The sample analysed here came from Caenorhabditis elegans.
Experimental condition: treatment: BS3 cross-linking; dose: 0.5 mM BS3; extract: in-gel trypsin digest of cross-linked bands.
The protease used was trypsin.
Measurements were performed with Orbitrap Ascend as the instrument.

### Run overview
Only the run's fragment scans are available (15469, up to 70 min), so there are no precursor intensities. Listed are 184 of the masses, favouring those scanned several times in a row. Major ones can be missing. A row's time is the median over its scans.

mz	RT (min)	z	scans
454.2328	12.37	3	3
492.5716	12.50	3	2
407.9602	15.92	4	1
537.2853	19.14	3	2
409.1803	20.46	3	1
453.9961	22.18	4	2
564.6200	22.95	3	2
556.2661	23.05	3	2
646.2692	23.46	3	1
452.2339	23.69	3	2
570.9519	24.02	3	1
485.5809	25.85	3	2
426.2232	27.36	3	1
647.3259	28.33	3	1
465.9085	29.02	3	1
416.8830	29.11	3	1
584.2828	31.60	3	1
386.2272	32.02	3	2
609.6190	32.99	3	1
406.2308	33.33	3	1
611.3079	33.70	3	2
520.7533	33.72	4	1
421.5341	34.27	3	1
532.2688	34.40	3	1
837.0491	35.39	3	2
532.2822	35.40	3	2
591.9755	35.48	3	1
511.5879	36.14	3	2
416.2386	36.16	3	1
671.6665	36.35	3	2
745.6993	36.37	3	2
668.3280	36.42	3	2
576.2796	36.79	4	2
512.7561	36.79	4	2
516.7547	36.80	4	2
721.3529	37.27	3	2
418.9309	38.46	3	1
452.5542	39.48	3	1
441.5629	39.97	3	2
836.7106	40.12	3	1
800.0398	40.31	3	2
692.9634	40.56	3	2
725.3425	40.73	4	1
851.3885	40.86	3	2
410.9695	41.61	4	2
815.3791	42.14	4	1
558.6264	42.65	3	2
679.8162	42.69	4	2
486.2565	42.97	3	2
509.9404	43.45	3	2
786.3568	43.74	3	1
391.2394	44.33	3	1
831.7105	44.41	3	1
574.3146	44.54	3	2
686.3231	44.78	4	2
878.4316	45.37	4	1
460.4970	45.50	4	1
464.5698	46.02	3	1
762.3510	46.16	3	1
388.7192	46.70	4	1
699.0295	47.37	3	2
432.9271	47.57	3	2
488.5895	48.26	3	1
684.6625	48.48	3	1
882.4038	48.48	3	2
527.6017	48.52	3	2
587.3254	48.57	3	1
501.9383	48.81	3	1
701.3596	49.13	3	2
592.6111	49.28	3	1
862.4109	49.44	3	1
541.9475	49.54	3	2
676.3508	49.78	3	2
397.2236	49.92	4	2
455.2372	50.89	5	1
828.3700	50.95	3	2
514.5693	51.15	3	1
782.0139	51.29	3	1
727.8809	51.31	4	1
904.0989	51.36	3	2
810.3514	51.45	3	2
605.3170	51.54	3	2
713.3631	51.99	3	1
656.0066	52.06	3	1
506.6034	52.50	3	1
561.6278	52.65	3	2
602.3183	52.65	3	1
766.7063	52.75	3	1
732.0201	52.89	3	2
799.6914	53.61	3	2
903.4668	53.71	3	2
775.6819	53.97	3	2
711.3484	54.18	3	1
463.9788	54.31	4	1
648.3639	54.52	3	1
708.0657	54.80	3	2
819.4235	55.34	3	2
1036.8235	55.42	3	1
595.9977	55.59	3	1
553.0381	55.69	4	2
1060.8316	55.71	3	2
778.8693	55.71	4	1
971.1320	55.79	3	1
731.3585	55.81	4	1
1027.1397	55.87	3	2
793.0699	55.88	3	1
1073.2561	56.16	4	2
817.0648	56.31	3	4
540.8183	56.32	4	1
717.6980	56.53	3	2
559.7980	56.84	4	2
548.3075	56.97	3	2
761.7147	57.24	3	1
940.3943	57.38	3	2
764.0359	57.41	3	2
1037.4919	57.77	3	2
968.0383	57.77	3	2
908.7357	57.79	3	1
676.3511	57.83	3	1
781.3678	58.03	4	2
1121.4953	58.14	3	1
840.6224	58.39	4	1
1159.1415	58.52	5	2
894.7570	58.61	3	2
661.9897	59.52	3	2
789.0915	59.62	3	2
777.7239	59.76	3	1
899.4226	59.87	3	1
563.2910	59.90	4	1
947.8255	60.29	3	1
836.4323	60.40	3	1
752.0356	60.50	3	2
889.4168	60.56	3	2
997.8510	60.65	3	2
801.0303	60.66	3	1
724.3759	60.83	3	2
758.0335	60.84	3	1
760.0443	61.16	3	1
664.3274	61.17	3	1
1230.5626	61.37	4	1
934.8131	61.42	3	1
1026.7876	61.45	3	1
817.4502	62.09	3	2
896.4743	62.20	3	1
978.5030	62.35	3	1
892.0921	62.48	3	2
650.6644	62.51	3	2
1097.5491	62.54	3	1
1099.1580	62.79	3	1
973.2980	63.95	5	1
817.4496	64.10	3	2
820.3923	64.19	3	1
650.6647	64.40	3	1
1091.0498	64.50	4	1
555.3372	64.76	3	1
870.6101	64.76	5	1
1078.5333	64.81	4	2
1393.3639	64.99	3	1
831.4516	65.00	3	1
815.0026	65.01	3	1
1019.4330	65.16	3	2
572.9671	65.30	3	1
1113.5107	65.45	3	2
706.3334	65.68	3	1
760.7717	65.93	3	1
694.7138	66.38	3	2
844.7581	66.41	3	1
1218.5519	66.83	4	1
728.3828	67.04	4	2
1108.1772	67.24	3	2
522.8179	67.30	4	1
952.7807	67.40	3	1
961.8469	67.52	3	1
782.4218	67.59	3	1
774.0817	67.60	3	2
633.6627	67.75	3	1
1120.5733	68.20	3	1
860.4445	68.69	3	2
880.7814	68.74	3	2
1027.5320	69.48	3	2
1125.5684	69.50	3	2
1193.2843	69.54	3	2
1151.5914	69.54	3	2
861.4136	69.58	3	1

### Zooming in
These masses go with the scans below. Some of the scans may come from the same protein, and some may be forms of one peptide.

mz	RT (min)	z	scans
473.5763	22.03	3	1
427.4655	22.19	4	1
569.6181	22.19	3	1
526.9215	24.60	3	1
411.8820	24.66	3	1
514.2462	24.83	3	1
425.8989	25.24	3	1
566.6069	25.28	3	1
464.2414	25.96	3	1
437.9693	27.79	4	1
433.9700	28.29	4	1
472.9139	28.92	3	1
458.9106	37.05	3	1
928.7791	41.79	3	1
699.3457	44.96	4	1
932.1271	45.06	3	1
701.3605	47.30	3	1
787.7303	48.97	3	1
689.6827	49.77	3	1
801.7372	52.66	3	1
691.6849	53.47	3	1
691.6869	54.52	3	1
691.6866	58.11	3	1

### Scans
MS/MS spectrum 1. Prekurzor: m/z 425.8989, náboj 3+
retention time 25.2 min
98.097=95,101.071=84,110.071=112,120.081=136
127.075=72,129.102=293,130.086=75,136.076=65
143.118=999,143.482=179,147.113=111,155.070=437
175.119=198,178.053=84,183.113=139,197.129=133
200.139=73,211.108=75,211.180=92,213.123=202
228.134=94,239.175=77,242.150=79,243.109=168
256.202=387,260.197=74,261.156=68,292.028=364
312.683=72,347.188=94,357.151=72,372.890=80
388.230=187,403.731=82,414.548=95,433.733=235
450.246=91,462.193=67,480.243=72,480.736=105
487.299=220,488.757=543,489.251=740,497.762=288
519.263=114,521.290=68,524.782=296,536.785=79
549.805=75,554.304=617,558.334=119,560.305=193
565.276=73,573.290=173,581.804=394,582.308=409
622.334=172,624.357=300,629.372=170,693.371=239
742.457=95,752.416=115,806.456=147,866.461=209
Marked peaks: 582.31 y10^2+i, 581.80 y10^2, 524.78 y9^2, 129.10 y1-H2O, 693.37 y6, 573.29 y10-NH3^2, 622.33 y5, 629.37 y6-CH4SO, 806.46 y7, 558.33 y5-CH4SO, 147.11 y1, 742.46 y7-CH4SO, 347.19 y6^2, 228.13 b2, 450.25 y3, 101.07 immonium Q, 403.73 y7^2, 130.09 y1-NH3, 211.11 b2-NH3, 549.81 y10-CH4SO^2, 200.14 a2, 521.29 y4
Hits:
* LNNQLATAM[Oxidation]RK, probability 99%
From: Mitotic chromosome and X-chromosome-associated protein mix-1 (mix-1, Q09591)

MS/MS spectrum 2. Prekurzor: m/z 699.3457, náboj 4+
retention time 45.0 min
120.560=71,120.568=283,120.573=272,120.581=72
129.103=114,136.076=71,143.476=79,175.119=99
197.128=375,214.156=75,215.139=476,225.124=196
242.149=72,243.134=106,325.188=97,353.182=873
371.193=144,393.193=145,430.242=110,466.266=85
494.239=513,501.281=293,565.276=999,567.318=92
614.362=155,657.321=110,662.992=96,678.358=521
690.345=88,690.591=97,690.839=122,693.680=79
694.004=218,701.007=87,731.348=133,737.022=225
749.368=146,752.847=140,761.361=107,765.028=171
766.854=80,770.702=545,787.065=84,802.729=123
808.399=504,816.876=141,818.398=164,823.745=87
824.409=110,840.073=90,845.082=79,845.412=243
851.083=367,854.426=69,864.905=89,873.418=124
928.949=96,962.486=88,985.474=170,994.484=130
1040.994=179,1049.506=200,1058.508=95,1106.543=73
Marked peaks: 565.28 y5, 353.18 b3-H2O, 770.70 y20^3, 678.36 y6, 494.24 y4, 808.40 y21^3, 215.14 a2, 851.08 y22^3, 501.28 y5-CH4SO, 845.41 y14-NH3^2, 737.02 y19^3, 694.00 y18^3, 1049.51 b18-H2O^2, 225.12 b2-H2O, 985.47 b17-H2O^2, 614.36 y6-CH4SO, 393.19 y3, 371.19 b3, 994.48 b17^2, 430.24 y4-CH4SO, 243.13 b2, 175.12 y1, 928.95 b16-NH3^2, 1058.51 b18^2, 567.32 b5-H2O, 466.27 b4-H2O, 214.16 internal-LQ-CO, 1106.54 b19-NH3^2, 242.15 internal-LQ, 854.43 b8-H2O
Hits:
* ELQLTEASSQKC[Carbamidomethyl]RDLNNQLATAM[Oxidation]R with an M+1 precursor, probability 85%
* another sequence or form, probability 15%
From: Mitotic chromosome and X-chromosome-associated protein mix-1 (mix-1, Q09591)

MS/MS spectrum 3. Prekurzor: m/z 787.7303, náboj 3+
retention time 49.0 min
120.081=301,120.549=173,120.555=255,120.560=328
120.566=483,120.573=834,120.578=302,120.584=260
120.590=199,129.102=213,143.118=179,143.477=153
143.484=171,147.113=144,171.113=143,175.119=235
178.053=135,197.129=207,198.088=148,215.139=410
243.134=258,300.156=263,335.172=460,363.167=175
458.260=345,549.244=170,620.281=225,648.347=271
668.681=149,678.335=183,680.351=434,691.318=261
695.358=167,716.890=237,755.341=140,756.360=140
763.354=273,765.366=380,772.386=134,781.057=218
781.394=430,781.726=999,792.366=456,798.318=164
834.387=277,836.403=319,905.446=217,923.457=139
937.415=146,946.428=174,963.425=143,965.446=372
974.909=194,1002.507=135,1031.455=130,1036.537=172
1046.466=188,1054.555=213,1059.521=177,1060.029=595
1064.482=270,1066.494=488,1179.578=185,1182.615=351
Marked peaks: 781.73 precursor-H2O^3, 1060.03 y18^2, 1066.49 y9, 215.14 a2, 765.37 y6, 965.45 y8, 1182.62 b10, 836.40 y7, 648.35 b11^2, 300.16 internal-LDA, 243.13 b2, 175.12 y1, 1054.56 b9, 1179.58 y10, 678.34 y5, 1036.54 b9-H2O, 668.68 y17^3, 923.46 b8-H2O
Hits:
* ELDALNRELQLTEASSQKC[Carbamidomethyl]R, probability 99%
From: Mitotic chromosome and X-chromosome-associated protein mix-1 (mix-1, Q09591)

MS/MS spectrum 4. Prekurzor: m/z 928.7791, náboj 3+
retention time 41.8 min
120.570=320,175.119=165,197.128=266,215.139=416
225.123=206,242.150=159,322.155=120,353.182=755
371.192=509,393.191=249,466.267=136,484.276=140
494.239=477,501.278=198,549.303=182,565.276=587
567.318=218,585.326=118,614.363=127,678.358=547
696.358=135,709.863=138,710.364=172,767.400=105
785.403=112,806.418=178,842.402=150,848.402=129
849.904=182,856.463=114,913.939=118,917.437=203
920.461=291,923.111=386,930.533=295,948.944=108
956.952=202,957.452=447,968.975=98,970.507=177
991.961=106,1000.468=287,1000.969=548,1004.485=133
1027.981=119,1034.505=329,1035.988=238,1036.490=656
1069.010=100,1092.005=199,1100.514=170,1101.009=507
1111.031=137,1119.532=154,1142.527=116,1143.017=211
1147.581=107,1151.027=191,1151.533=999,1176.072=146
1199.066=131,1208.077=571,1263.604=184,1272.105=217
Marked peaks: 353.18 b3-H2O, 565.28 y5, 1000.97 y17^2+i, 678.36 y6, 371.19 b3, 494.24 y4, 957.45 y16^2+i, 215.14 a2, 923.11 precursor-NH3^3, 1034.51 y9, 920.46 y8, 1000.47 y17^2, 393.19 y3, 1035.99 y18^2, 567.32 b5-H2O, 225.12 b2-H2O, 956.95 y16^2, 501.28 y5-CH4SO, 1151.03 y20^2, 806.42 y7, 970.51 y9-CH4SO, 710.36 y12^2+i, 1100.51 y19^2, 175.12 y1, 242.15 internal-LQ, 484.28 b4, 709.86 y12^2, 466.27 b4-H2O, 696.36 b6-H2O, 1199.07 y21-NH3^2, 614.36 y6-CH4SO, 322.16 y2, 585.33 b5, 1142.53 y20-NH3^2, 856.46 y8-CH4SO, 785.40 b7, 1147.58 y10, 991.96 y17-NH3^2, 767.40 b7-H2O
Hits:
* ELQLTEASSQKC[Trioxidation]RDLNNQLATAM[Oxidation]R, probability 75%
* another sequence or form, probability 25%
From: Mitotic chromosome and X-chromosome-associated protein mix-1 (mix-1, Q09591), if the peptide is right

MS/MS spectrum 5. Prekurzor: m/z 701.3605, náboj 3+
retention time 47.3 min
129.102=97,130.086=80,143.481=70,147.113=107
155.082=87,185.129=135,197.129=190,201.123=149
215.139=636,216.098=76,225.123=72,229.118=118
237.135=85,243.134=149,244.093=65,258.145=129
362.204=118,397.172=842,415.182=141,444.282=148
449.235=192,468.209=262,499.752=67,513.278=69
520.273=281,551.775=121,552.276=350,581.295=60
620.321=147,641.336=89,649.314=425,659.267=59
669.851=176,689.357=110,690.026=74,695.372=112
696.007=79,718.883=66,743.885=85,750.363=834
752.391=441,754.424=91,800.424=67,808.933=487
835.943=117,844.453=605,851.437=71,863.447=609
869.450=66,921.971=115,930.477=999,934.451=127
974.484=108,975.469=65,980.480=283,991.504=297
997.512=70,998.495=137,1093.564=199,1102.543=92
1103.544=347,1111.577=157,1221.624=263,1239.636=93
Marked peaks: 930.48 y16^2, 397.17 b3-H2O, 750.36 y7, 215.14 a2, 863.45 y8, 844.45 y15^2, 808.93 y14^2, 752.39 y13^2, 649.31 y6, 991.50 y9, 980.48 b8-H2O, 520.27 y5, 1221.62 b10-H2O, 468.21 b4-H2O, 1093.56 b9-H2O, 449.24 y4, 1111.58 b9, 243.13 b2, 620.32 b10^2, 415.18 b3, 998.50 b8, 185.13 internal-AL, 258.15 y2-NH3, 362.20 y3, 835.94 y15-NH3^2, 921.97 y16-NH3^2, 695.37 y12^2, 974.48 y9-NH3, 147.11 y1, 129.10 y1-H2O, 1239.64 b10, 743.89 y13-NH3^2, 130.09 y1-NH3, 216.10 internal-SQ, 225.12 y4^2, 851.44 b7-H2O, 513.28 internal-LNRE, 800.42 y14-NH3^2, 499.75 b8^2, 869.45 b7, 244.09 internal-D[Carbamidomethyl]A, 581.30 b5-H2O
Hits:
* ELD[Carbamidomethyl]ALNRELQLTEASSQK, probability 90%
From: Mitotic chromosome and X-chromosome-associated protein mix-1 (mix-1, Q09591)

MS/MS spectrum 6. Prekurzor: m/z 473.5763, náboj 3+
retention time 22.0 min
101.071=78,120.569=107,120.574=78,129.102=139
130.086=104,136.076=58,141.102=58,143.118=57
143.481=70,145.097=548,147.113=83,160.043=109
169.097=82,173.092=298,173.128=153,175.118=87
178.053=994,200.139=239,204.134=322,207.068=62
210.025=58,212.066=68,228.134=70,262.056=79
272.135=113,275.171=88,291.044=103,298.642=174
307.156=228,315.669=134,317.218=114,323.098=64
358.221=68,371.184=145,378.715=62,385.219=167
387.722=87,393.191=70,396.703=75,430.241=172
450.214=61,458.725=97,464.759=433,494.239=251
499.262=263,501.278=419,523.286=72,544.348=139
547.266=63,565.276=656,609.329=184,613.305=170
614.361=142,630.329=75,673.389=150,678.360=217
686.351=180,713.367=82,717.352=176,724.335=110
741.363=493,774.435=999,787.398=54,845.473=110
Marked peaks: 565.28 y5, 741.36 b6, 501.28 y5-CH4SO, 499.26 b4, 494.24 y4, 307.16 b5^2, 678.36 y6, 298.64 b5-NH3^2, 430.24 y4-CH4SO, 613.31 b5, 385.22 b3, 371.18 b6^2, 614.36 y6-CH4SO, 272.14 b2, 724.34 b6-NH3, 175.12 y1, 713.37 a6, 101.07 immonium Q, 393.19 y3, 547.27 y5-H2O
Hits:
* RDLNNQLATAM[Oxidation]R, probability 99%
From: Mitotic chromosome and X-chromosome-associated protein mix-1 (mix-1, Q09591)

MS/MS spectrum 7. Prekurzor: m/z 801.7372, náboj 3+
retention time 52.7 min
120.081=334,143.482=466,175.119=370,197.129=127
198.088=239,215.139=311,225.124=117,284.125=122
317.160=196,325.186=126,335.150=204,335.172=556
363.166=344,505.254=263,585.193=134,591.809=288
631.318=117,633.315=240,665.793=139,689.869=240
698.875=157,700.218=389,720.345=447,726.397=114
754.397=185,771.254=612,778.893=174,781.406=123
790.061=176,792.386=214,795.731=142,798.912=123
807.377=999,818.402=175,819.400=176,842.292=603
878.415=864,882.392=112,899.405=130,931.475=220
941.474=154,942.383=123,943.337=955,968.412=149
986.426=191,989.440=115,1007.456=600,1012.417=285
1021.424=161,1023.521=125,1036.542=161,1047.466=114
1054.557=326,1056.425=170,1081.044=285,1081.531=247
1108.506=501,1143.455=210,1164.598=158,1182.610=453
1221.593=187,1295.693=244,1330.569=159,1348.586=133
Relative to scan 3, the neutral mass is about 42.02 Da heavier. Shared peaks include that scan's b9, b10 and y1. Moved by the same mass: that scan's y5 to 720.35, y6 to 807.38, y7 to 878.42, y8 to 1007.46, y9 to 1108.51.
Marked peaks: 807.38 y6, 878.42 y7, 1007.46 y8, 1108.51 y9, 1182.61 b10, 720.35 y5, 175.12 y1, 1054.56 b9, 215.14 a2, 591.81 b10^2, 1081.04 y18^2, 505.25 y3, 1295.69 b11, 689.87 b12-H2O^2, 633.32 y4, 335.15 y2, 317.16 y4^2, 1221.59 y10, 754.40 b13-H2O^2, 1036.54 b9-H2O, 1164.60 b10-H2O, 698.88 b12^2, 941.47 b8, 795.73 precursor-H2O^3, 1023.52 y17^2, 798.91 b14^2, 225.12 b2-H2O, 989.44 y8-H2O
Hits:
* ELDALNRELQLTEASSQK[Acetyl]C[Carbamidomethyl]R, probability 90%
From: Mitotic chromosome and X-chromosome-associated protein mix-1 (mix-1, Q09591)

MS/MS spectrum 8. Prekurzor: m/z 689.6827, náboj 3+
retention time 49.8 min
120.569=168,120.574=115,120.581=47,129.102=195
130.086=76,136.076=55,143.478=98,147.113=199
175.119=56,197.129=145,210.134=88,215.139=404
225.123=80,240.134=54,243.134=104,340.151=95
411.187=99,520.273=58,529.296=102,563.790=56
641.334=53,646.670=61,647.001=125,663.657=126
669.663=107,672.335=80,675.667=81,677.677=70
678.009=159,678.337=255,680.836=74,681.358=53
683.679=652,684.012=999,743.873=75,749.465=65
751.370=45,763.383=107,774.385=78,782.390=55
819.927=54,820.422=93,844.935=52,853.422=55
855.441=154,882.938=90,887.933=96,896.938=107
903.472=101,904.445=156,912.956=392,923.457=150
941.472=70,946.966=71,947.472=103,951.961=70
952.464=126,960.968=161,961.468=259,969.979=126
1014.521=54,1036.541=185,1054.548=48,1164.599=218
Compared with scan 5, this peptide measures about 35.03 Da lighter. Shared peaks include scan 5's b2, y1, y4^2 and y5. Moved by the same mass, divided by the ion's charge: scan 5's y16^2 to 912.96.
Marked peaks: 684.01 precursor-NH3^3, 683.68 precursor-H2O^3, 215.14 a2, 912.96 y16^2, 961.47 b17^2+i, 1164.60 b10-H2O, 147.11 y1, 129.10 y1-H2O, 1036.54 b9-H2O, 960.97 b17^2, 904.45 y16-NH3^2, 855.44 y15^2, 923.46 b8-H2O, 952.46 b17-H2O^2+i, 647.00 y17^3+i, 763.38 y13^2, 896.94 b16^2, 243.13 b2, 411.19 b4-H2O, 887.93 b16-H2O^2, 340.15 b3-H2O, 820.42 y14^2+i, 225.12 y4^2, 774.39 b13^2, 130.09 y1-NH3, 951.96 b17-H2O^2, 941.47 b8, 646.67 y17^3, 520.27 y5, 563.79 y10^2, 853.42 b15^2, 819.93 y14^2, 1054.55 b9
Hits:
* ELDALNRELQLTEASSQK with a sodium ion in place of a proton (+21.982 Da) (unlocalised), probability 90%
From: Mitotic chromosome and X-chromosome-associated protein mix-1 (mix-1, Q09591)

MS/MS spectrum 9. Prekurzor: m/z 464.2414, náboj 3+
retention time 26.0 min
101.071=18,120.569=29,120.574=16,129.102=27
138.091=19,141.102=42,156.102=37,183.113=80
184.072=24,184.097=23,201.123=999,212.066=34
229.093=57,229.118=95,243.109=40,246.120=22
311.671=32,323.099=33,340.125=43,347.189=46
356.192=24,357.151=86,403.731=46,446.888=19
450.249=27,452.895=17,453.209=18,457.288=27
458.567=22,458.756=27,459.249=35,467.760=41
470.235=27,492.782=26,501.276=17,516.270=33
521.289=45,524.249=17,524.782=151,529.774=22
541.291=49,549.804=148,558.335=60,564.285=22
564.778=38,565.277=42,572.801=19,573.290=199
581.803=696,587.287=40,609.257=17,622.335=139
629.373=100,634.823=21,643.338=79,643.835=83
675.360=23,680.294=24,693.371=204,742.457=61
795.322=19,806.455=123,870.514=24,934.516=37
Compared with scan 1, the neutral mass is about 115.03 Da heavier. Shared peaks include that scan's y4, y5, y6, y6^2, y7, y7^2, y9^2 and y10^2.
Marked peaks: 201.12 a2, 581.80 y10^2, 693.37 y6, 573.29 y10-NH3^2, 524.78 y9^2, 549.80 y10-CH4SO^2, 622.34 y5, 806.46 y7, 629.37 y6-CH4SO, 229.12 b2, 357.15 internal-NNQ, 742.46 y7-CH4SO, 558.34 y5-CH4SO, 229.09 internal-NN, 403.73 y7^2, 347.19 y6^2, 521.29 y4, 467.76 y8^2, 243.11 internal-NQ, 934.52 y8, 459.25 y8-NH3^2, 516.27 y9-NH3^2, 311.67 y5^2, 129.10 y1-H2O, 457.29 y4-CH4SO, 470.24 internal-LNNQ, 450.25 y3, 458.76 y8-H2O^2, 492.78 y9-CH4SO^2, 356.19 internal-NQL, 870.51 y8-CH4SO, 675.36 y6-H2O, 458.57 precursor-NH3^3, 572.80 y10-H2O^2, 101.07 immonium Q
Hits:
* DLNNQLATAM[Oxidation]RK, probability 99%
From: Mitotic chromosome and X-chromosome-associated protein mix-1 (mix-1, Q09591)

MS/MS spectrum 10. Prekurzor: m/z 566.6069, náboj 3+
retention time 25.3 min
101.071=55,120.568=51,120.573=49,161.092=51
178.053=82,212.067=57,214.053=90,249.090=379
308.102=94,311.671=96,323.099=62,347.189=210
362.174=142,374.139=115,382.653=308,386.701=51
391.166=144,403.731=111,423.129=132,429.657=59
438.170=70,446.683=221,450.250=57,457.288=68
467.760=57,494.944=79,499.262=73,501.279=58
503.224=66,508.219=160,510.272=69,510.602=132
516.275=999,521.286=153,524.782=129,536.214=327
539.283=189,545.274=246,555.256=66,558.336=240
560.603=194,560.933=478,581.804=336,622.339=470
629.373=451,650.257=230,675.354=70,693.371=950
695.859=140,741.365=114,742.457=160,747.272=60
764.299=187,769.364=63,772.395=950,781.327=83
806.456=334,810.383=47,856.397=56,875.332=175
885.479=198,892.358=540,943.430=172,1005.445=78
Compared with scan 9, this peptide measures about 307.10 Da heavier. The peaks in common include scan 9's y5^2, y6, y6^2, y7, y7^2, y8^2, y9^2 and y10^2. Moved by the same mass: that scan's b2 to 536.21 (b4 here).
Marked peaks: 516.28 y13^3, 693.37 y6, 892.36 b7, 560.93 precursor-NH3^3, 622.34 y5, 629.37 y6-CH4SO, 581.80 y10^2, 806.46 y7, 536.21 b4, 382.65 b6^2, 545.27 precursor-CH4SO^3, 558.34 y5-CH4SO, 650.26 b5, 446.68 b7^2, 347.19 y6^2, 560.60 precursor-H2O^3, 764.30 b6, 875.33 b7-NH3, 508.22 a4, 742.46 y7-CH4SO, 521.29 y4, 391.17 internal-ATAM[Oxidation], 695.86 y12^2, 423.13 b3, 524.78 y9^2, 374.14 b6-NH3^2, 403.73 y7^2, 311.67 y5^2, 308.10 b2, 1005.45 b8, 499.26 internal-RDLN, 438.17 b7-NH3^2, 675.35 y6-H2O, 457.29 y4-CH4SO, 503.22 b8^2, 747.27 b6-NH3, 467.76 y8^2, 212.07 b3^2, 450.25 y3, 101.07 immonium Q
Hits:
* C[Trioxidation]RDLNNQLATAM[Oxidation]RK, probability 90%
From: Mitotic chromosome and X-chromosome-associated protein mix-1 (mix-1, Q09591)

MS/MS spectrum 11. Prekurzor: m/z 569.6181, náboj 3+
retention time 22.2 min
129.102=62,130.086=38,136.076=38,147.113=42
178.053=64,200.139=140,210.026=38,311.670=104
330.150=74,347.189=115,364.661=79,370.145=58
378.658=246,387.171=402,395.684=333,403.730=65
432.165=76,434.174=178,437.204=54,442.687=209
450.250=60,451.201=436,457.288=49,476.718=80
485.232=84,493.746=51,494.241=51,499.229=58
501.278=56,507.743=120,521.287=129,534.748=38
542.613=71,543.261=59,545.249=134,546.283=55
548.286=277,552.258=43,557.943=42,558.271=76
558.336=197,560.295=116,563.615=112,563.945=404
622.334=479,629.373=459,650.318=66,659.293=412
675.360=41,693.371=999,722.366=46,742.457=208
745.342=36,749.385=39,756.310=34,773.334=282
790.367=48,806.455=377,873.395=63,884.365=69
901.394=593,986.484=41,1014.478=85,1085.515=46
Against scan 10, this peptide measures about 9.03 Da heavier. Recurring here: scan 10's y3, y4, y5, y5^2, y6, y6^2, y7 and y7^2. Moved by the same mass, divided by the ion's charge: that scan's b3 to 432.17, b4 to 545.25, b5 to 659.29, b6 to 773.33, b6^2 to 387.17.
Marked peaks: 693.37 y6, 901.39 b7, 622.33 y5, 629.37 y6-CH4SO, 451.20 b7^2, 659.29 b5, 563.95 precursor-NH3^3, 387.17 b6^2, 806.46 y7, 773.33 b6, 548.29 precursor-CH4SO^3, 378.66 b6-NH3^2, 442.69 b7-NH3^2, 742.46 y7-CH4SO, 558.34 y5-CH4SO, 545.25 b4, 521.29 y4, 507.74 b8^2, 347.19 y6^2, 563.62 precursor-H2O^3, 311.67 y5^2, 1014.48 b8, 432.17 b3, 330.15 b5^2, 884.37 b7-NH3, 403.73 y7^2, 873.40 a7, 129.10 y1-H2O, 450.25 y3, 543.26 b9^2, 499.23 b8-NH3^2, 457.29 y4-CH4SO, 1085.52 b9, 147.11 y1, 675.36 y6-H2O, 986.48 a8, 534.75 b9-NH3^2, 130.09 y1-NH3, 745.34 a6, 756.31 b6-NH3
Hits:
* C[Carbamidomethyl]RDLNNQLATAM[Oxidation]RK, probability 99%
From: Mitotic chromosome and X-chromosome-associated protein mix-1 (mix-1, Q09591)

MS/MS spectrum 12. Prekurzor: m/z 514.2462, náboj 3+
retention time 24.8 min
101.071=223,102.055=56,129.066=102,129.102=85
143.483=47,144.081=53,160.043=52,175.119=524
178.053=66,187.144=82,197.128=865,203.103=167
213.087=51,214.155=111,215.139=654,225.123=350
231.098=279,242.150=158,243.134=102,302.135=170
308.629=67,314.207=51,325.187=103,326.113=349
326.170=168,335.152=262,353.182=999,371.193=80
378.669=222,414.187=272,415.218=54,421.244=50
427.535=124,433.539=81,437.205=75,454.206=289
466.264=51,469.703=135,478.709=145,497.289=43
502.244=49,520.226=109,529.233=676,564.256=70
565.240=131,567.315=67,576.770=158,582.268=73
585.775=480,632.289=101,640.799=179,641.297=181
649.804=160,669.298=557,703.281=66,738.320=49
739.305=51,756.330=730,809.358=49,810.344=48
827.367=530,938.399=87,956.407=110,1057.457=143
Compared with scan 3, the neutral mass is about 820.45 Da lighter. Shared peaks include that scan's b2 and y1. Moved by the same mass, divided by the ion's charge: scan 3's y18^2 to 649.80 (y11^2 here).
Marked peaks: 353.18 b3-H2O, 756.33 y6, 529.23 y9^2, 215.14 a2, 669.30 y5, 827.37 y7, 175.12 y1, 585.78 y10^2, 225.12 b2-H2O, 326.11 y2, 454.21 y3, 231.10 internal-TE, 414.19 y7^2, 335.15 y5^2, 101.07 immonium Q, 378.67 y6^2, 641.30 y11-NH3^2, 640.80 y11-H2O^2, 302.14 internal-TEA, 203.10 internal-TE-CO, 649.80 y11^2, 242.15 internal-LQ, 576.77 y10-H2O^2, 478.71 y8^2, 1057.46 y9, 469.70 y8-H2O^2, 565.24 y4-NH3, 214.16 internal-LQ-CO, 956.41 y8, 520.23 y9-H2O^2, 243.13 b2, 938.40 y8-H2O, 433.54 y11^3, 371.19 b3, 582.27 y4, 564.26 y4-H2O, 567.32 b5-H2O, 102.06 a1, 415.22 internal-LTEA, 213.09 internal-TE-H2O, 739.31 y6-NH3, 466.26 b4-H2O, 738.32 y6-H2O, 809.36 y7-H2O, 810.34 y7-NH3
Hits:
* ELQLTEASSQKC[Trioxidation]R, probability 90%
From: Mitotic chromosome and X-chromosome-associated protein mix-1 (mix-1, Q09591)

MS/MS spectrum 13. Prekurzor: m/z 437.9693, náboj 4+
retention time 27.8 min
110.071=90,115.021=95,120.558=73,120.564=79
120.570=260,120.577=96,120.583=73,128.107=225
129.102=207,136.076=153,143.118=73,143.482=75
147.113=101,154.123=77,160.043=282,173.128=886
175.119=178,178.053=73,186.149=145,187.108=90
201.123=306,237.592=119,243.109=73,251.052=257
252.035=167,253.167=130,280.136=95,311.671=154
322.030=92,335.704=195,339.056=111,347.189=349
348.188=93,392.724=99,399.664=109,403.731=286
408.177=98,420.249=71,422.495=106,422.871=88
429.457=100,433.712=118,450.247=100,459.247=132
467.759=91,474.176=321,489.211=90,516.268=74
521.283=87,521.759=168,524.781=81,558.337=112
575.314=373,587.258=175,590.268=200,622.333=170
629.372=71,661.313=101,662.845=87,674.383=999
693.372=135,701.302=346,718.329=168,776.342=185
Against scan 11, the neutral mass is about 42.02 Da heavier. Recurring here: scan 11's y1, y3, y4, y5, y5^2, y6, y6^2 and y7^2. Shifted by that mass, divided by the ion's charge: scan 11's b3 to 474.18, b4 to 587.26, b5 to 701.30, b6^2 to 408.18.
Marked peaks: 347.19 y6^2, 701.30 b5, 474.18 b3, 403.73 y7^2, 129.10 y1-H2O, 587.26 b4, 622.33 y5, 311.67 y5^2, 693.37 y6, 459.25 y8-NH3^2, 237.59 b3^2, 433.71 precursor-NH3^4, 558.34 y5-CH4SO, 399.66 b6-NH3^2, 147.11 y1, 450.25 y3, 408.18 b6^2, 467.76 y8^2, 521.28 y4, 524.78 y9^2, 516.27 y13^3, 629.37 y6-CH4SO
Hits:
* [Acetyl]-C[Carbamidomethyl]RDLNNQLATAM[Oxidation]RK, probability 85%
* another sequence or form, probability 15%
From: Mitotic chromosome and X-chromosome-associated protein mix-1 (mix-1, Q09591)

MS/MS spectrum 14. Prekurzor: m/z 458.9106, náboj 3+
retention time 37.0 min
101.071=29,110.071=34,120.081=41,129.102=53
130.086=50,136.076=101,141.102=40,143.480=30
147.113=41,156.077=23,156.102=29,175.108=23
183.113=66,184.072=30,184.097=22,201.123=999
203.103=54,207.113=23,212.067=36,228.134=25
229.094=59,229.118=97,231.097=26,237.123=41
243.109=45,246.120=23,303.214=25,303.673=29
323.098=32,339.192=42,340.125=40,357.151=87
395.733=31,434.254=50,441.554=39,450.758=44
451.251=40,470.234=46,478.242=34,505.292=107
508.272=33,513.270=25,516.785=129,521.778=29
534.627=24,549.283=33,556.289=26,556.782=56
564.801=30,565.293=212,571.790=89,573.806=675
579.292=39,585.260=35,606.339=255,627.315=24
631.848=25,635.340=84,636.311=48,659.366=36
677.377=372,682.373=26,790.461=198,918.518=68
Against scan 9, this peptide measures about 15.99 Da lighter. Shared peaks include scan 9's b2. Moved by the same mass, divided by the ion's charge: that scan's y3 to 434.25, y4 to 505.29, y5 to 606.34, y5^2 to 303.67, y6 to 677.38.
Marked peaks: 201.12 a2, 573.81 y10^2, 677.38 y6, 606.34 y5, 565.29 y10-NH3^2, 790.46 y7, 516.79 y9^2, 505.29 y4, 229.12 b2, 357.15 internal-NNQ, 918.52 y8, 229.09 internal-NN, 129.10 y1-H2O, 130.09 y1-NH3, 434.25 y3, 470.23 internal-LNNQ, 243.11 internal-NQ, 450.76 y8-H2O^2, 339.19 y6^2, 147.11 y1, 451.25 y8-NH3^2, 659.37 y6-H2O, 585.26 b5, 508.27 y9-NH3^2, 395.73 y7^2, 564.80 y10-H2O^2, 303.67 y5^2, 101.07 immonium Q, 303.21 y2, 228.13 internal-LN
Hits:
* DLNNQLATAMRK, probability 99%
From: Mitotic chromosome and X-chromosome-associated protein mix-1 (mix-1, Q09591)

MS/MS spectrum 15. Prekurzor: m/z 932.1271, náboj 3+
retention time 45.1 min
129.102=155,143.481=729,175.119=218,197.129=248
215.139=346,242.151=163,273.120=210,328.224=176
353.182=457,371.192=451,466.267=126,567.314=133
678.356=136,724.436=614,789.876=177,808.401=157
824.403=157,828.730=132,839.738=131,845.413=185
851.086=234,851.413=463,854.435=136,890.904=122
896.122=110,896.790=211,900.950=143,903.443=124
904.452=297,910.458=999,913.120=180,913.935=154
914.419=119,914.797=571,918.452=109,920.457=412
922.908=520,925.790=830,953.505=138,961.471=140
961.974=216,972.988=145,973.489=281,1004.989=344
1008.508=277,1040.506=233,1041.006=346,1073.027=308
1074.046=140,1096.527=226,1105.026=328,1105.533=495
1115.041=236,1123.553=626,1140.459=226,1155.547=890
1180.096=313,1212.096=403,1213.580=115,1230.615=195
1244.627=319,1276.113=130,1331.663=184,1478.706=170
Marked peaks: 910.46 precursor-CH4SO^3, 1155.55 y20^2, 925.79 precursor-H2O^3, 1123.55 y20-CH4SO^2, 1105.53 y19^2+i, 851.41 y22^3+i, 353.18 b3-H2O, 371.19 b3, 920.46 y8, 1212.10 y21^2, 215.14 a2, 1041.01 y18^2+i, 1004.99 y17^2, 1105.03 y19^2, 1180.10 y21-CH4SO^2, 1073.03 y19-CH4SO^2, 904.45 y8-NH3+i, 973.49 y17-CH4SO^2+i, 1008.51 y18-CH4SO^2, 1115.04 b19^2, 851.09 y22^3, 1040.51 y18^2, 1096.53 y19-NH3^2, 175.12 y1, 961.97 y16^2+i, 845.41 y14-NH3^2, 789.88 y13^2, 808.40 y21^3, 972.99 y17-CH4SO^2, 961.47 y16^2, 678.36 y6, 854.44 b8-H2O, 567.31 b5-H2O, 1276.11 y22^2, 466.27 b4-H2O, 903.44 y8-NH3
Hits:
* ELQLTEASSQKC[Carbamidomethyl]RDLNNQLATAM[Oxidation]R with an M+1 precursor, probability 99%
From: Mitotic chromosome and X-chromosome-associated protein mix-1 (mix-1, Q09591)

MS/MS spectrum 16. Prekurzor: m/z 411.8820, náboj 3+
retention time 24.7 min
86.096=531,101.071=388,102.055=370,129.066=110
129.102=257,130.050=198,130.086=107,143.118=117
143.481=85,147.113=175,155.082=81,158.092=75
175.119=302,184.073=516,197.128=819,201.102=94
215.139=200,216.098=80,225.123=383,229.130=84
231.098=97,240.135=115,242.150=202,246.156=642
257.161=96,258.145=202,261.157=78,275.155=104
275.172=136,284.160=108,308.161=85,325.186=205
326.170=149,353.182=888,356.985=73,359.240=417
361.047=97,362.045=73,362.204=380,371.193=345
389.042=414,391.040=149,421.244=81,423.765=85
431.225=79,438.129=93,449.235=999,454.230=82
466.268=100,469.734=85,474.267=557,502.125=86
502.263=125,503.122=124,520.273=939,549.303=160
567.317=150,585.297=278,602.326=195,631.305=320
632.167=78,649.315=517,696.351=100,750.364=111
Against scan 5, the neutral mass is about 868.44 Da lighter. Recurring here: that scan's y1, y3, y4, y4^2, y5, y6 and y7. Shifted by that mass: scan 5's b10 to 371.19 (b3 here).
Marked peaks: 449.24 y4, 520.27 y5, 353.18 b3-H2O, 86.10 immonium L/I, 649.32 y6, 101.07 immonium Q, 225.12 y4^2, 362.20 y3, 102.06 a1, 371.19 b3, 631.31 y6-H2O, 129.10 y1-H2O, 258.15 y2-NH3, 242.15 internal-LQ, 215.14 a2, 147.11 y1, 567.32 b5-H2O, 275.17 y2, 502.26 y5-H2O, 750.36 y7, 130.09 y1-NH3, 696.35 b6-H2O, 466.27 b4-H2O, 231.10 internal-TE, 257.16 y2-H2O, 216.10 internal-SQ, 431.23 y4-H2O
Hits:
* ELQLTEASSQK, probability 99%
From: Mitotic chromosome and X-chromosome-associated protein mix-1 (mix-1, Q09591)

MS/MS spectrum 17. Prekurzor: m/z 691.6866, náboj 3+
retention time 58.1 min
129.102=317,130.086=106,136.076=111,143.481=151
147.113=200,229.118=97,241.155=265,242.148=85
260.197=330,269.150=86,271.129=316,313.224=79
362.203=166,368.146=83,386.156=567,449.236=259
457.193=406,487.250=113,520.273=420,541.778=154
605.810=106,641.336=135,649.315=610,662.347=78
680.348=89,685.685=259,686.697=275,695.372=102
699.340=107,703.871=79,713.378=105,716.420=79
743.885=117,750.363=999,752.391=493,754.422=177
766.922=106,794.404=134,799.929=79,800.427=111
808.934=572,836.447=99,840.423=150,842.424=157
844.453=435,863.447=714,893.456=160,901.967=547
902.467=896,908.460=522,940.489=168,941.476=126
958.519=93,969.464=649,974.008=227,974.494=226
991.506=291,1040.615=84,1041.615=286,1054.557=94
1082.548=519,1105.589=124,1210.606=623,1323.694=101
Relative to scan 5, the neutral mass is about 29.02 Da lighter. Recurring here: scan 5's y6, y7, y8, y9, y12^2, y13^2, y14^2 and y15^2. Moved by the same mass: that scan's b3 to 386.16, b7 to 840.42, b8 to 969.46, b9 to 1082.55, b10 to 1210.61.
Marked peaks: 750.36 y7, 902.47 y16^2+i, 863.45 y8, 969.46 b8, 1210.61 b10, 649.32 y6, 808.93 y14^2, 386.16 b3, 901.97 y16^2, 1082.55 b9, 752.39 y13^2, 844.45 y15^2, 520.27 y5, 457.19 b4, 129.10 y1-H2O, 271.13 b2, 991.51 y9, 449.24 y4, 685.69 precursor-H2O^3, 147.11 y1, 362.20 y3, 893.46 y16-NH3^2, 541.78 b9^2, 840.42 b7, 743.89 y13-NH3^2, 487.25 y9-H2O^2, 800.43 y14-NH3^2, 605.81 b10^2, 130.09 y1-NH3, 695.37 y12^2, 1323.69 b11, 229.12 internal-LD, 1054.56 a9, 242.15 internal-LQ, 368.15 b3-H2O, 799.93 y14-H2O^2, 703.87 b12-H2O^2, 662.35 b11^2
Hits:
* [Formyl]-ELDALNRELQLTEASSQK, probability 85%
* another sequence or form, probability 15%
From: Mitotic chromosome and X-chromosome-associated protein mix-1 (mix-1, Q09591)

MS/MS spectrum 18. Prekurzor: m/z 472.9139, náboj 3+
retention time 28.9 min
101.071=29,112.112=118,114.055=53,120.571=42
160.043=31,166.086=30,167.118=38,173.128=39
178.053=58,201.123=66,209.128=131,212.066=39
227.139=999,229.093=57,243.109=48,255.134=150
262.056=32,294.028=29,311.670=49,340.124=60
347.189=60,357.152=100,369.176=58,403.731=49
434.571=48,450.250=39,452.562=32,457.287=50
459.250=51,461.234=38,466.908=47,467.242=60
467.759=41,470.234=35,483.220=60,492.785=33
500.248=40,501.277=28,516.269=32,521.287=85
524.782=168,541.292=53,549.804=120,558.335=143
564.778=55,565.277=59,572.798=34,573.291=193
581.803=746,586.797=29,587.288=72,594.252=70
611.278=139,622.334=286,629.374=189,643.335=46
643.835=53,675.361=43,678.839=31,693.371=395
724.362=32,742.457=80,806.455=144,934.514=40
Compared with scan 9, the neutral mass is about 26.02 Da heavier. Recurring here: scan 9's y6, y6^2, y7, y7^2, y8, y8^2, y9^2 and y10^2. Shifted by that mass: that scan's b2 to 255.13.
Marked peaks: 227.14 a2, 581.80 y10^2, 693.37 y6, 622.33 y5, 573.29 y10-NH3^2, 629.37 y6-CH4SO, 524.78 y9^2, 255.13 b2, 806.46 y7, 558.34 y5-CH4SO, 611.28 b5, 549.80 y10-CH4SO^2, 357.15 internal-NNQ, 521.29 y4, 742.46 y7-CH4SO, 594.25 b5-NH3, 347.19 y6^2, 483.22 b4, 467.24 precursor-NH3^3, 369.18 b3, 229.09 internal-NN, 114.06 a1, 459.25 y8-NH3^2, 457.29 y4-CH4SO, 311.67 y5^2, 403.73 y7^2, 243.11 internal-NQ, 466.91 precursor-H2O^3, 675.36 y6-H2O, 467.76 y8^2, 934.51 y8, 450.25 y3, 470.23 internal-LNNQ, 572.80 y10-H2O^2, 492.79 y9-CH4SO^2, 724.36 b6, 516.27 y9-NH3^2, 101.07 immonium Q
Hits:
* [Delta:H(2)C(2)]-DLNNQLATAM[Oxidation]RK, probability 85%
* another sequence or form, probability 15%
From: Mitotic chromosome and X-chromosome-associated protein mix-1 (mix-1, Q09591)

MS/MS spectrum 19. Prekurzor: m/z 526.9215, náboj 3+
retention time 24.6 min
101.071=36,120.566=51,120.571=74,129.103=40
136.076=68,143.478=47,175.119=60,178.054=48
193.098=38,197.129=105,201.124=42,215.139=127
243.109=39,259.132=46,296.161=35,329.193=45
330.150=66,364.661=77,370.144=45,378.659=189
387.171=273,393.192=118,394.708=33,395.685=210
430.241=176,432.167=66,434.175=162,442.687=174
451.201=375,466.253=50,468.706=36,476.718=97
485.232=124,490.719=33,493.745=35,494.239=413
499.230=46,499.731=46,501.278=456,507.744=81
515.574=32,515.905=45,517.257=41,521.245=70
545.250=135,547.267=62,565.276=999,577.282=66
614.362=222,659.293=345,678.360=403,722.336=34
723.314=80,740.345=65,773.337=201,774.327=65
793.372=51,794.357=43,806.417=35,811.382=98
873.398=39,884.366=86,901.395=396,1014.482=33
Compared with scan 11, this peptide measures about 128.09 Da lighter. The peaks in common include that scan's b5, b5^2, b6, b6^2, b7, b7^2, b8 and b8^2. Shifted by that mass: that scan's y4 to 393.19 (y3 here), y5 to 494.24 (y4 here), y6 to 565.28 (y5 here), y7 to 678.36 (y6 here).
Marked peaks: 565.28 y5, 501.28 y5-CH4SO, 494.24 y4, 678.36 y6, 901.40 b7, 451.20 b7^2, 659.29 b5, 387.17 b6^2, 614.36 y6-CH4SO, 773.34 b6, 378.66 b6-NH3^2, 430.24 y4-CH4SO, 442.69 b7-NH3^2, 545.25 b4, 393.19 y3, 884.37 b7-NH3, 507.74 b8^2, 521.25 precursor-NH3^3, 432.17 b3, 330.15 b5^2, 547.27 y5-H2O, 175.12 y1, 499.73 b8-NH3^2+i, 499.23 b8-NH3^2, 329.19 y3-CH4SO, 517.26 a4, 243.11 internal-NQ, 873.40 a7, 101.07 immonium Q, 806.42 y7, 1014.48 b8, 394.71 y7-H2O^2
Hits:
* C[Carbamidomethyl]RDLNNQLATAM[Oxidation]R, probability 99%
From: Mitotic chromosome and X-chromosome-associated protein mix-1 (mix-1, Q09591)

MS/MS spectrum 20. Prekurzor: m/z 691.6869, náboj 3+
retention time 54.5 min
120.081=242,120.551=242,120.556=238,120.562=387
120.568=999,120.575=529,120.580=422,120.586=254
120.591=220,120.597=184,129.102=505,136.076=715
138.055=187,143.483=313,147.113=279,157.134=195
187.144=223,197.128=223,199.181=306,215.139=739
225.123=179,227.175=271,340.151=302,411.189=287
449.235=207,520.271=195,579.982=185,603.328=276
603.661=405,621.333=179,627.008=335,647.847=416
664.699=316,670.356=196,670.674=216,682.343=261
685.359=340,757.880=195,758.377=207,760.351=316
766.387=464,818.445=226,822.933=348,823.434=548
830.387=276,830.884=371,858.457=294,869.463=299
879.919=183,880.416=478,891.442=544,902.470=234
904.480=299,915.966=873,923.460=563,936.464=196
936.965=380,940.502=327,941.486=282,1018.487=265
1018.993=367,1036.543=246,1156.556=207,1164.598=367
Same precursor as scan 17, but 4 min earlier. A modification may sit on another residue here, which would move the fragments between the two sites. Recurring here: scan 17's y1, y4 and y5.
Marked peaks: 915.97 y16^2, 215.14 a2, 923.46 b8-H2O, 823.43 y14^2+i, 891.44 y8, 129.10 y1-H2O, 766.39 y13^2, 1164.60 b10-H2O, 822.93 y14^2, 760.35 y7-H2O, 340.15 b3-H2O, 858.46 y15^2, 411.19 b4-H2O, 941.49 b8, 147.11 y1, 1036.54 b9-H2O, 758.38 y13-NH3^2+i, 449.24 y4, 520.27 y5, 757.88 y13-NH3^2, 225.12 y4^2
Hits:
* ELDALNRELQLT[Formyl]EASSQK, probability 80%
* another sequence or form, probability 20%
From: Mitotic chromosome and X-chromosome-associated protein mix-1 (mix-1, Q09591), if the peptide is right

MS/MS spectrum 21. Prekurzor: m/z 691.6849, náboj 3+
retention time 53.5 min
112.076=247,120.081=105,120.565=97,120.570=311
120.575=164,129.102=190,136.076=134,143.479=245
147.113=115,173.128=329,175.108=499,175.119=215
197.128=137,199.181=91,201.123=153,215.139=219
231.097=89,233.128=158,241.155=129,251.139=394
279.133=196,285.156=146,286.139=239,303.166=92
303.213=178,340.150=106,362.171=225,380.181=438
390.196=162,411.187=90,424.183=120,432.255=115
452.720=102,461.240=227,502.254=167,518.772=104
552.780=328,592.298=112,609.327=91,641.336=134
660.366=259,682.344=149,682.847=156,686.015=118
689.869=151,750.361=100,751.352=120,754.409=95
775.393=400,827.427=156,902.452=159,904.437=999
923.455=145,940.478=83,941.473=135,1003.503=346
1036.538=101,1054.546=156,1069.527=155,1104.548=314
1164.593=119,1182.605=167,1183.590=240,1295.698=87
Marked peaks: 175.11 y1, 286.14 y2-NH3, 215.14 a2, 1182.61 b10, 390.20 y3, 1054.55 b9, 689.87 b12-H2O^2, 285.16 y2-H2O, 923.46 b8-H2O, 941.47 b8, 1164.59 b10-H2O, 686.02 precursor-NH3^3, 340.15 b3-H2O, 518.77 b9-H2O^2, 1036.54 b9-H2O, 303.17 y2, 411.19 b4-H2O, 1295.70 b11
Hits:
* ELDALNRELQLTEASSQK[Formyl], probability 40%
* another sequence or form, probability 60%
From: Mitotic chromosome and X-chromosome-associated protein mix-1 (mix-1, Q09591), if the peptide is right

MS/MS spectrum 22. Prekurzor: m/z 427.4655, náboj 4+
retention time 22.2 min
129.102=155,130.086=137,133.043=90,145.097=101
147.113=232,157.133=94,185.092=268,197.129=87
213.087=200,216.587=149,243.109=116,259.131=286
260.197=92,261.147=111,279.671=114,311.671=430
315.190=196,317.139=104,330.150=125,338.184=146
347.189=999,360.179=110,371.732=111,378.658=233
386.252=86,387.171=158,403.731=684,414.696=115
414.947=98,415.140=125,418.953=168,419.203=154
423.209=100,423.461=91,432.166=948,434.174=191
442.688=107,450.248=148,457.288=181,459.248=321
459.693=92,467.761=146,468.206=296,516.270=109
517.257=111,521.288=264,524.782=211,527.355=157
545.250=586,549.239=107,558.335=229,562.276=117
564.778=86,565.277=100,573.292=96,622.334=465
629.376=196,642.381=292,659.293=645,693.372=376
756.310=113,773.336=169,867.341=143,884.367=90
The same neutral mass as scan 11, at another charge and at about the same time. Shared peaks include scan 11's y1, y3, y4, y5, y5^2, y6, y6^2 and y7^2.
Marked peaks: 347.19 y6^2, 432.17 b3, 403.73 y7^2, 659.29 b5, 545.25 b4, 622.33 y5, 311.67 y5^2, 693.37 y6, 459.25 y8-NH3^2, 521.29 y4, 378.66 b6-NH3^2, 147.11 y1, 558.34 y5-CH4SO, 524.78 y9^2, 629.38 y6-CH4SO, 315.19 y6-CH4SO^2, 457.29 y4-CH4SO, 773.34 b6, 387.17 b6^2, 129.10 y1-H2O, 216.59 b3^2, 450.25 y3, 467.76 y8^2, 338.18 y6-H2O^2, 130.09 y1-NH3, 330.15 b5^2, 415.14 b3-NH3, 243.11 internal-NQ, 279.67 y5-CH4SO^2, 756.31 b6-NH3, 517.26 a4, 261.15 y4^2, 371.73 y7-CH4SO^2, 516.27 y13^3, 442.69 b7-NH3^2, 317.14 b2, 423.21 precursor-NH3^4, 573.29 y10-NH3^2, 423.46 precursor-NH3^4+i, 884.37 b7-NH3, 133.04 a1, 386.25 y3-CH4SO
Hits:
* C[Carbamidomethyl]RDLNNQLATAM[Oxidation]RK, probability 99%
From: Mitotic chromosome and X-chromosome-associated protein mix-1 (mix-1, Q09591)

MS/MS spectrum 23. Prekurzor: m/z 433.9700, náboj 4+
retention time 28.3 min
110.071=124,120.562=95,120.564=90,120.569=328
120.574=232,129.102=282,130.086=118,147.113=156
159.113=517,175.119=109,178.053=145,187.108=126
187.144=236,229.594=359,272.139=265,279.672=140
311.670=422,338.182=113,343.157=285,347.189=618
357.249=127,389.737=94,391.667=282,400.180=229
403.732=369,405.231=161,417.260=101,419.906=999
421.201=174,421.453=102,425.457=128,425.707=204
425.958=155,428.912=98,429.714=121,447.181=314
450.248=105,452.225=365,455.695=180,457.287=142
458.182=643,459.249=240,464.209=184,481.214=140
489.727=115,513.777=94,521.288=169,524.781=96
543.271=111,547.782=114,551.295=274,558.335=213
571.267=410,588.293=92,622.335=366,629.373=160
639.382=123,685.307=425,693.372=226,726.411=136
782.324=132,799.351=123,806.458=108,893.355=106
Compared with scan 22, the neutral mass is about 26.02 Da heavier. Recurring here: that scan's y3, y4, y5, y5^2, y6, y6^2, y7^2 and y9^2. Shifted by that mass, divided by the ion's charge: that scan's b2 to 343.16, b3 to 458.18, b3^2 to 229.59, b4 to 571.27, b5 to 685.31.
Marked peaks: 458.18 b3, 347.19 y6^2, 685.31 b5, 311.67 y5^2, 571.27 b4, 403.73 y7^2, 622.34 y5, 229.59 b3^2, 343.16 b2, 129.10 y1-H2O, 391.67 b6-NH3^2, 459.25 y8-NH3^2, 400.18 b6^2, 693.37 y6, 558.34 y5-CH4SO, 464.21 b7^2, 455.70 b7-NH3^2, 521.29 y4, 629.37 y6-CH4SO, 147.11 y1, 457.29 y4-CH4SO, 279.67 y5-CH4SO^2, 782.32 b6-NH3, 799.35 b6, 429.71 precursor-NH3^4, 130.09 y1-NH3, 338.18 y6-H2O^2, 543.27 a4, 806.46 y7, 450.25 y3, 524.78 y9^2
Hits:
* [Delta:H(2)C(2)]-C[Carbamidomethyl]RDLNNQLATAM[Oxidation]RK, probability 80%
* another sequence or form, probability 20%
From: Mitotic chromosome and X-chromosome-associated protein mix-1 (mix-1, Q09591), if the peptide is right

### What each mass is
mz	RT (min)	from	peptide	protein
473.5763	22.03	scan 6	RDLNNQLATAM[Oxidation]R	mix-1
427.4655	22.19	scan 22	C[Carbamidomethyl]RDLNNQLATAM[Oxidation]RK	mix-1
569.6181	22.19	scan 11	C[Carbamidomethyl]RDLNNQLATAM[Oxidation]RK	mix-1
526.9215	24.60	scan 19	C[Carbamidomethyl]RDLNNQLATAM[Oxidation]R	mix-1
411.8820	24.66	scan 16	ELQLTEASSQK	mix-1
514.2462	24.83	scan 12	ELQLTEASSQKC[Trioxidation]R	mix-1
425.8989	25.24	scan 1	LNNQLATAM[Oxidation]RK	mix-1
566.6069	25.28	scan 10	C[Trioxidation]RDLNNQLATAM[Oxidation]RK	mix-1
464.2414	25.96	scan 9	DLNNQLATAM[Oxidation]RK	mix-1
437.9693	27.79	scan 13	[Acetyl]-C[Carbamidomethyl]RDLNNQLATAM[Oxidation]RK	mix-1
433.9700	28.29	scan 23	[Delta:H(2)C(2)]-C[Carbamidomethyl]RDLNNQLATAM[Oxidation]RK (uncertain)	mix-1, if the peptide is right
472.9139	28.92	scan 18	[Delta:H(2)C(2)]-DLNNQLATAM[Oxidation]RK	mix-1
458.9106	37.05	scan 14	DLNNQLATAMRK	mix-1
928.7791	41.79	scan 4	ELQLTEASSQKC[Trioxidation]RDLNNQLATAM[Oxidation]R (uncertain)	mix-1, if the peptide is right
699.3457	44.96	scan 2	ELQLTEASSQKC[Carbamidomethyl]RDLNNQLATAM[Oxidation]R with an M+1 precursor	mix-1
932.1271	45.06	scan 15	ELQLTEASSQKC[Carbamidomethyl]RDLNNQLATAM[Oxidation]R with an M+1 precursor	mix-1
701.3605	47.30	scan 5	ELD[Carbamidomethyl]ALNRELQLTEASSQK	mix-1
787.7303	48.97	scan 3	ELDALNRELQLTEASSQKC[Carbamidomethyl]R	mix-1
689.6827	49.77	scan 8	ELDALNRELQLTEASSQK plus a sodium ion in place of a proton (+21.982 Da), site not determined	mix-1
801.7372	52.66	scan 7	ELDALNRELQLTEASSQK[Acetyl]C[Carbamidomethyl]R	mix-1
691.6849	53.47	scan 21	ELDALNRELQLTEASSQK[Formyl] (only a guess)	mix-1, if the peptide is right
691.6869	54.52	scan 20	ELDALNRELQLT[Formyl]EASSQK (uncertain)	mix-1, if the peptide is right
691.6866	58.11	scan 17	[Formyl]-ELDALNRELQLTEASSQK	mix-1

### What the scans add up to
- Scans 1, 2, 3, 5, 6, 7, 8, 9, 10, 11, 12, 13, 14, 15, 16, 17, 18, 19 and 22: 10 peptides of Mitotic chromosome and X-chromosome-associated protein mix-1 (mix-1, Q09591). These scans cover residues 709-740 of its 1244 residues. Scans 4, 20, 21 and 23 may belong here too.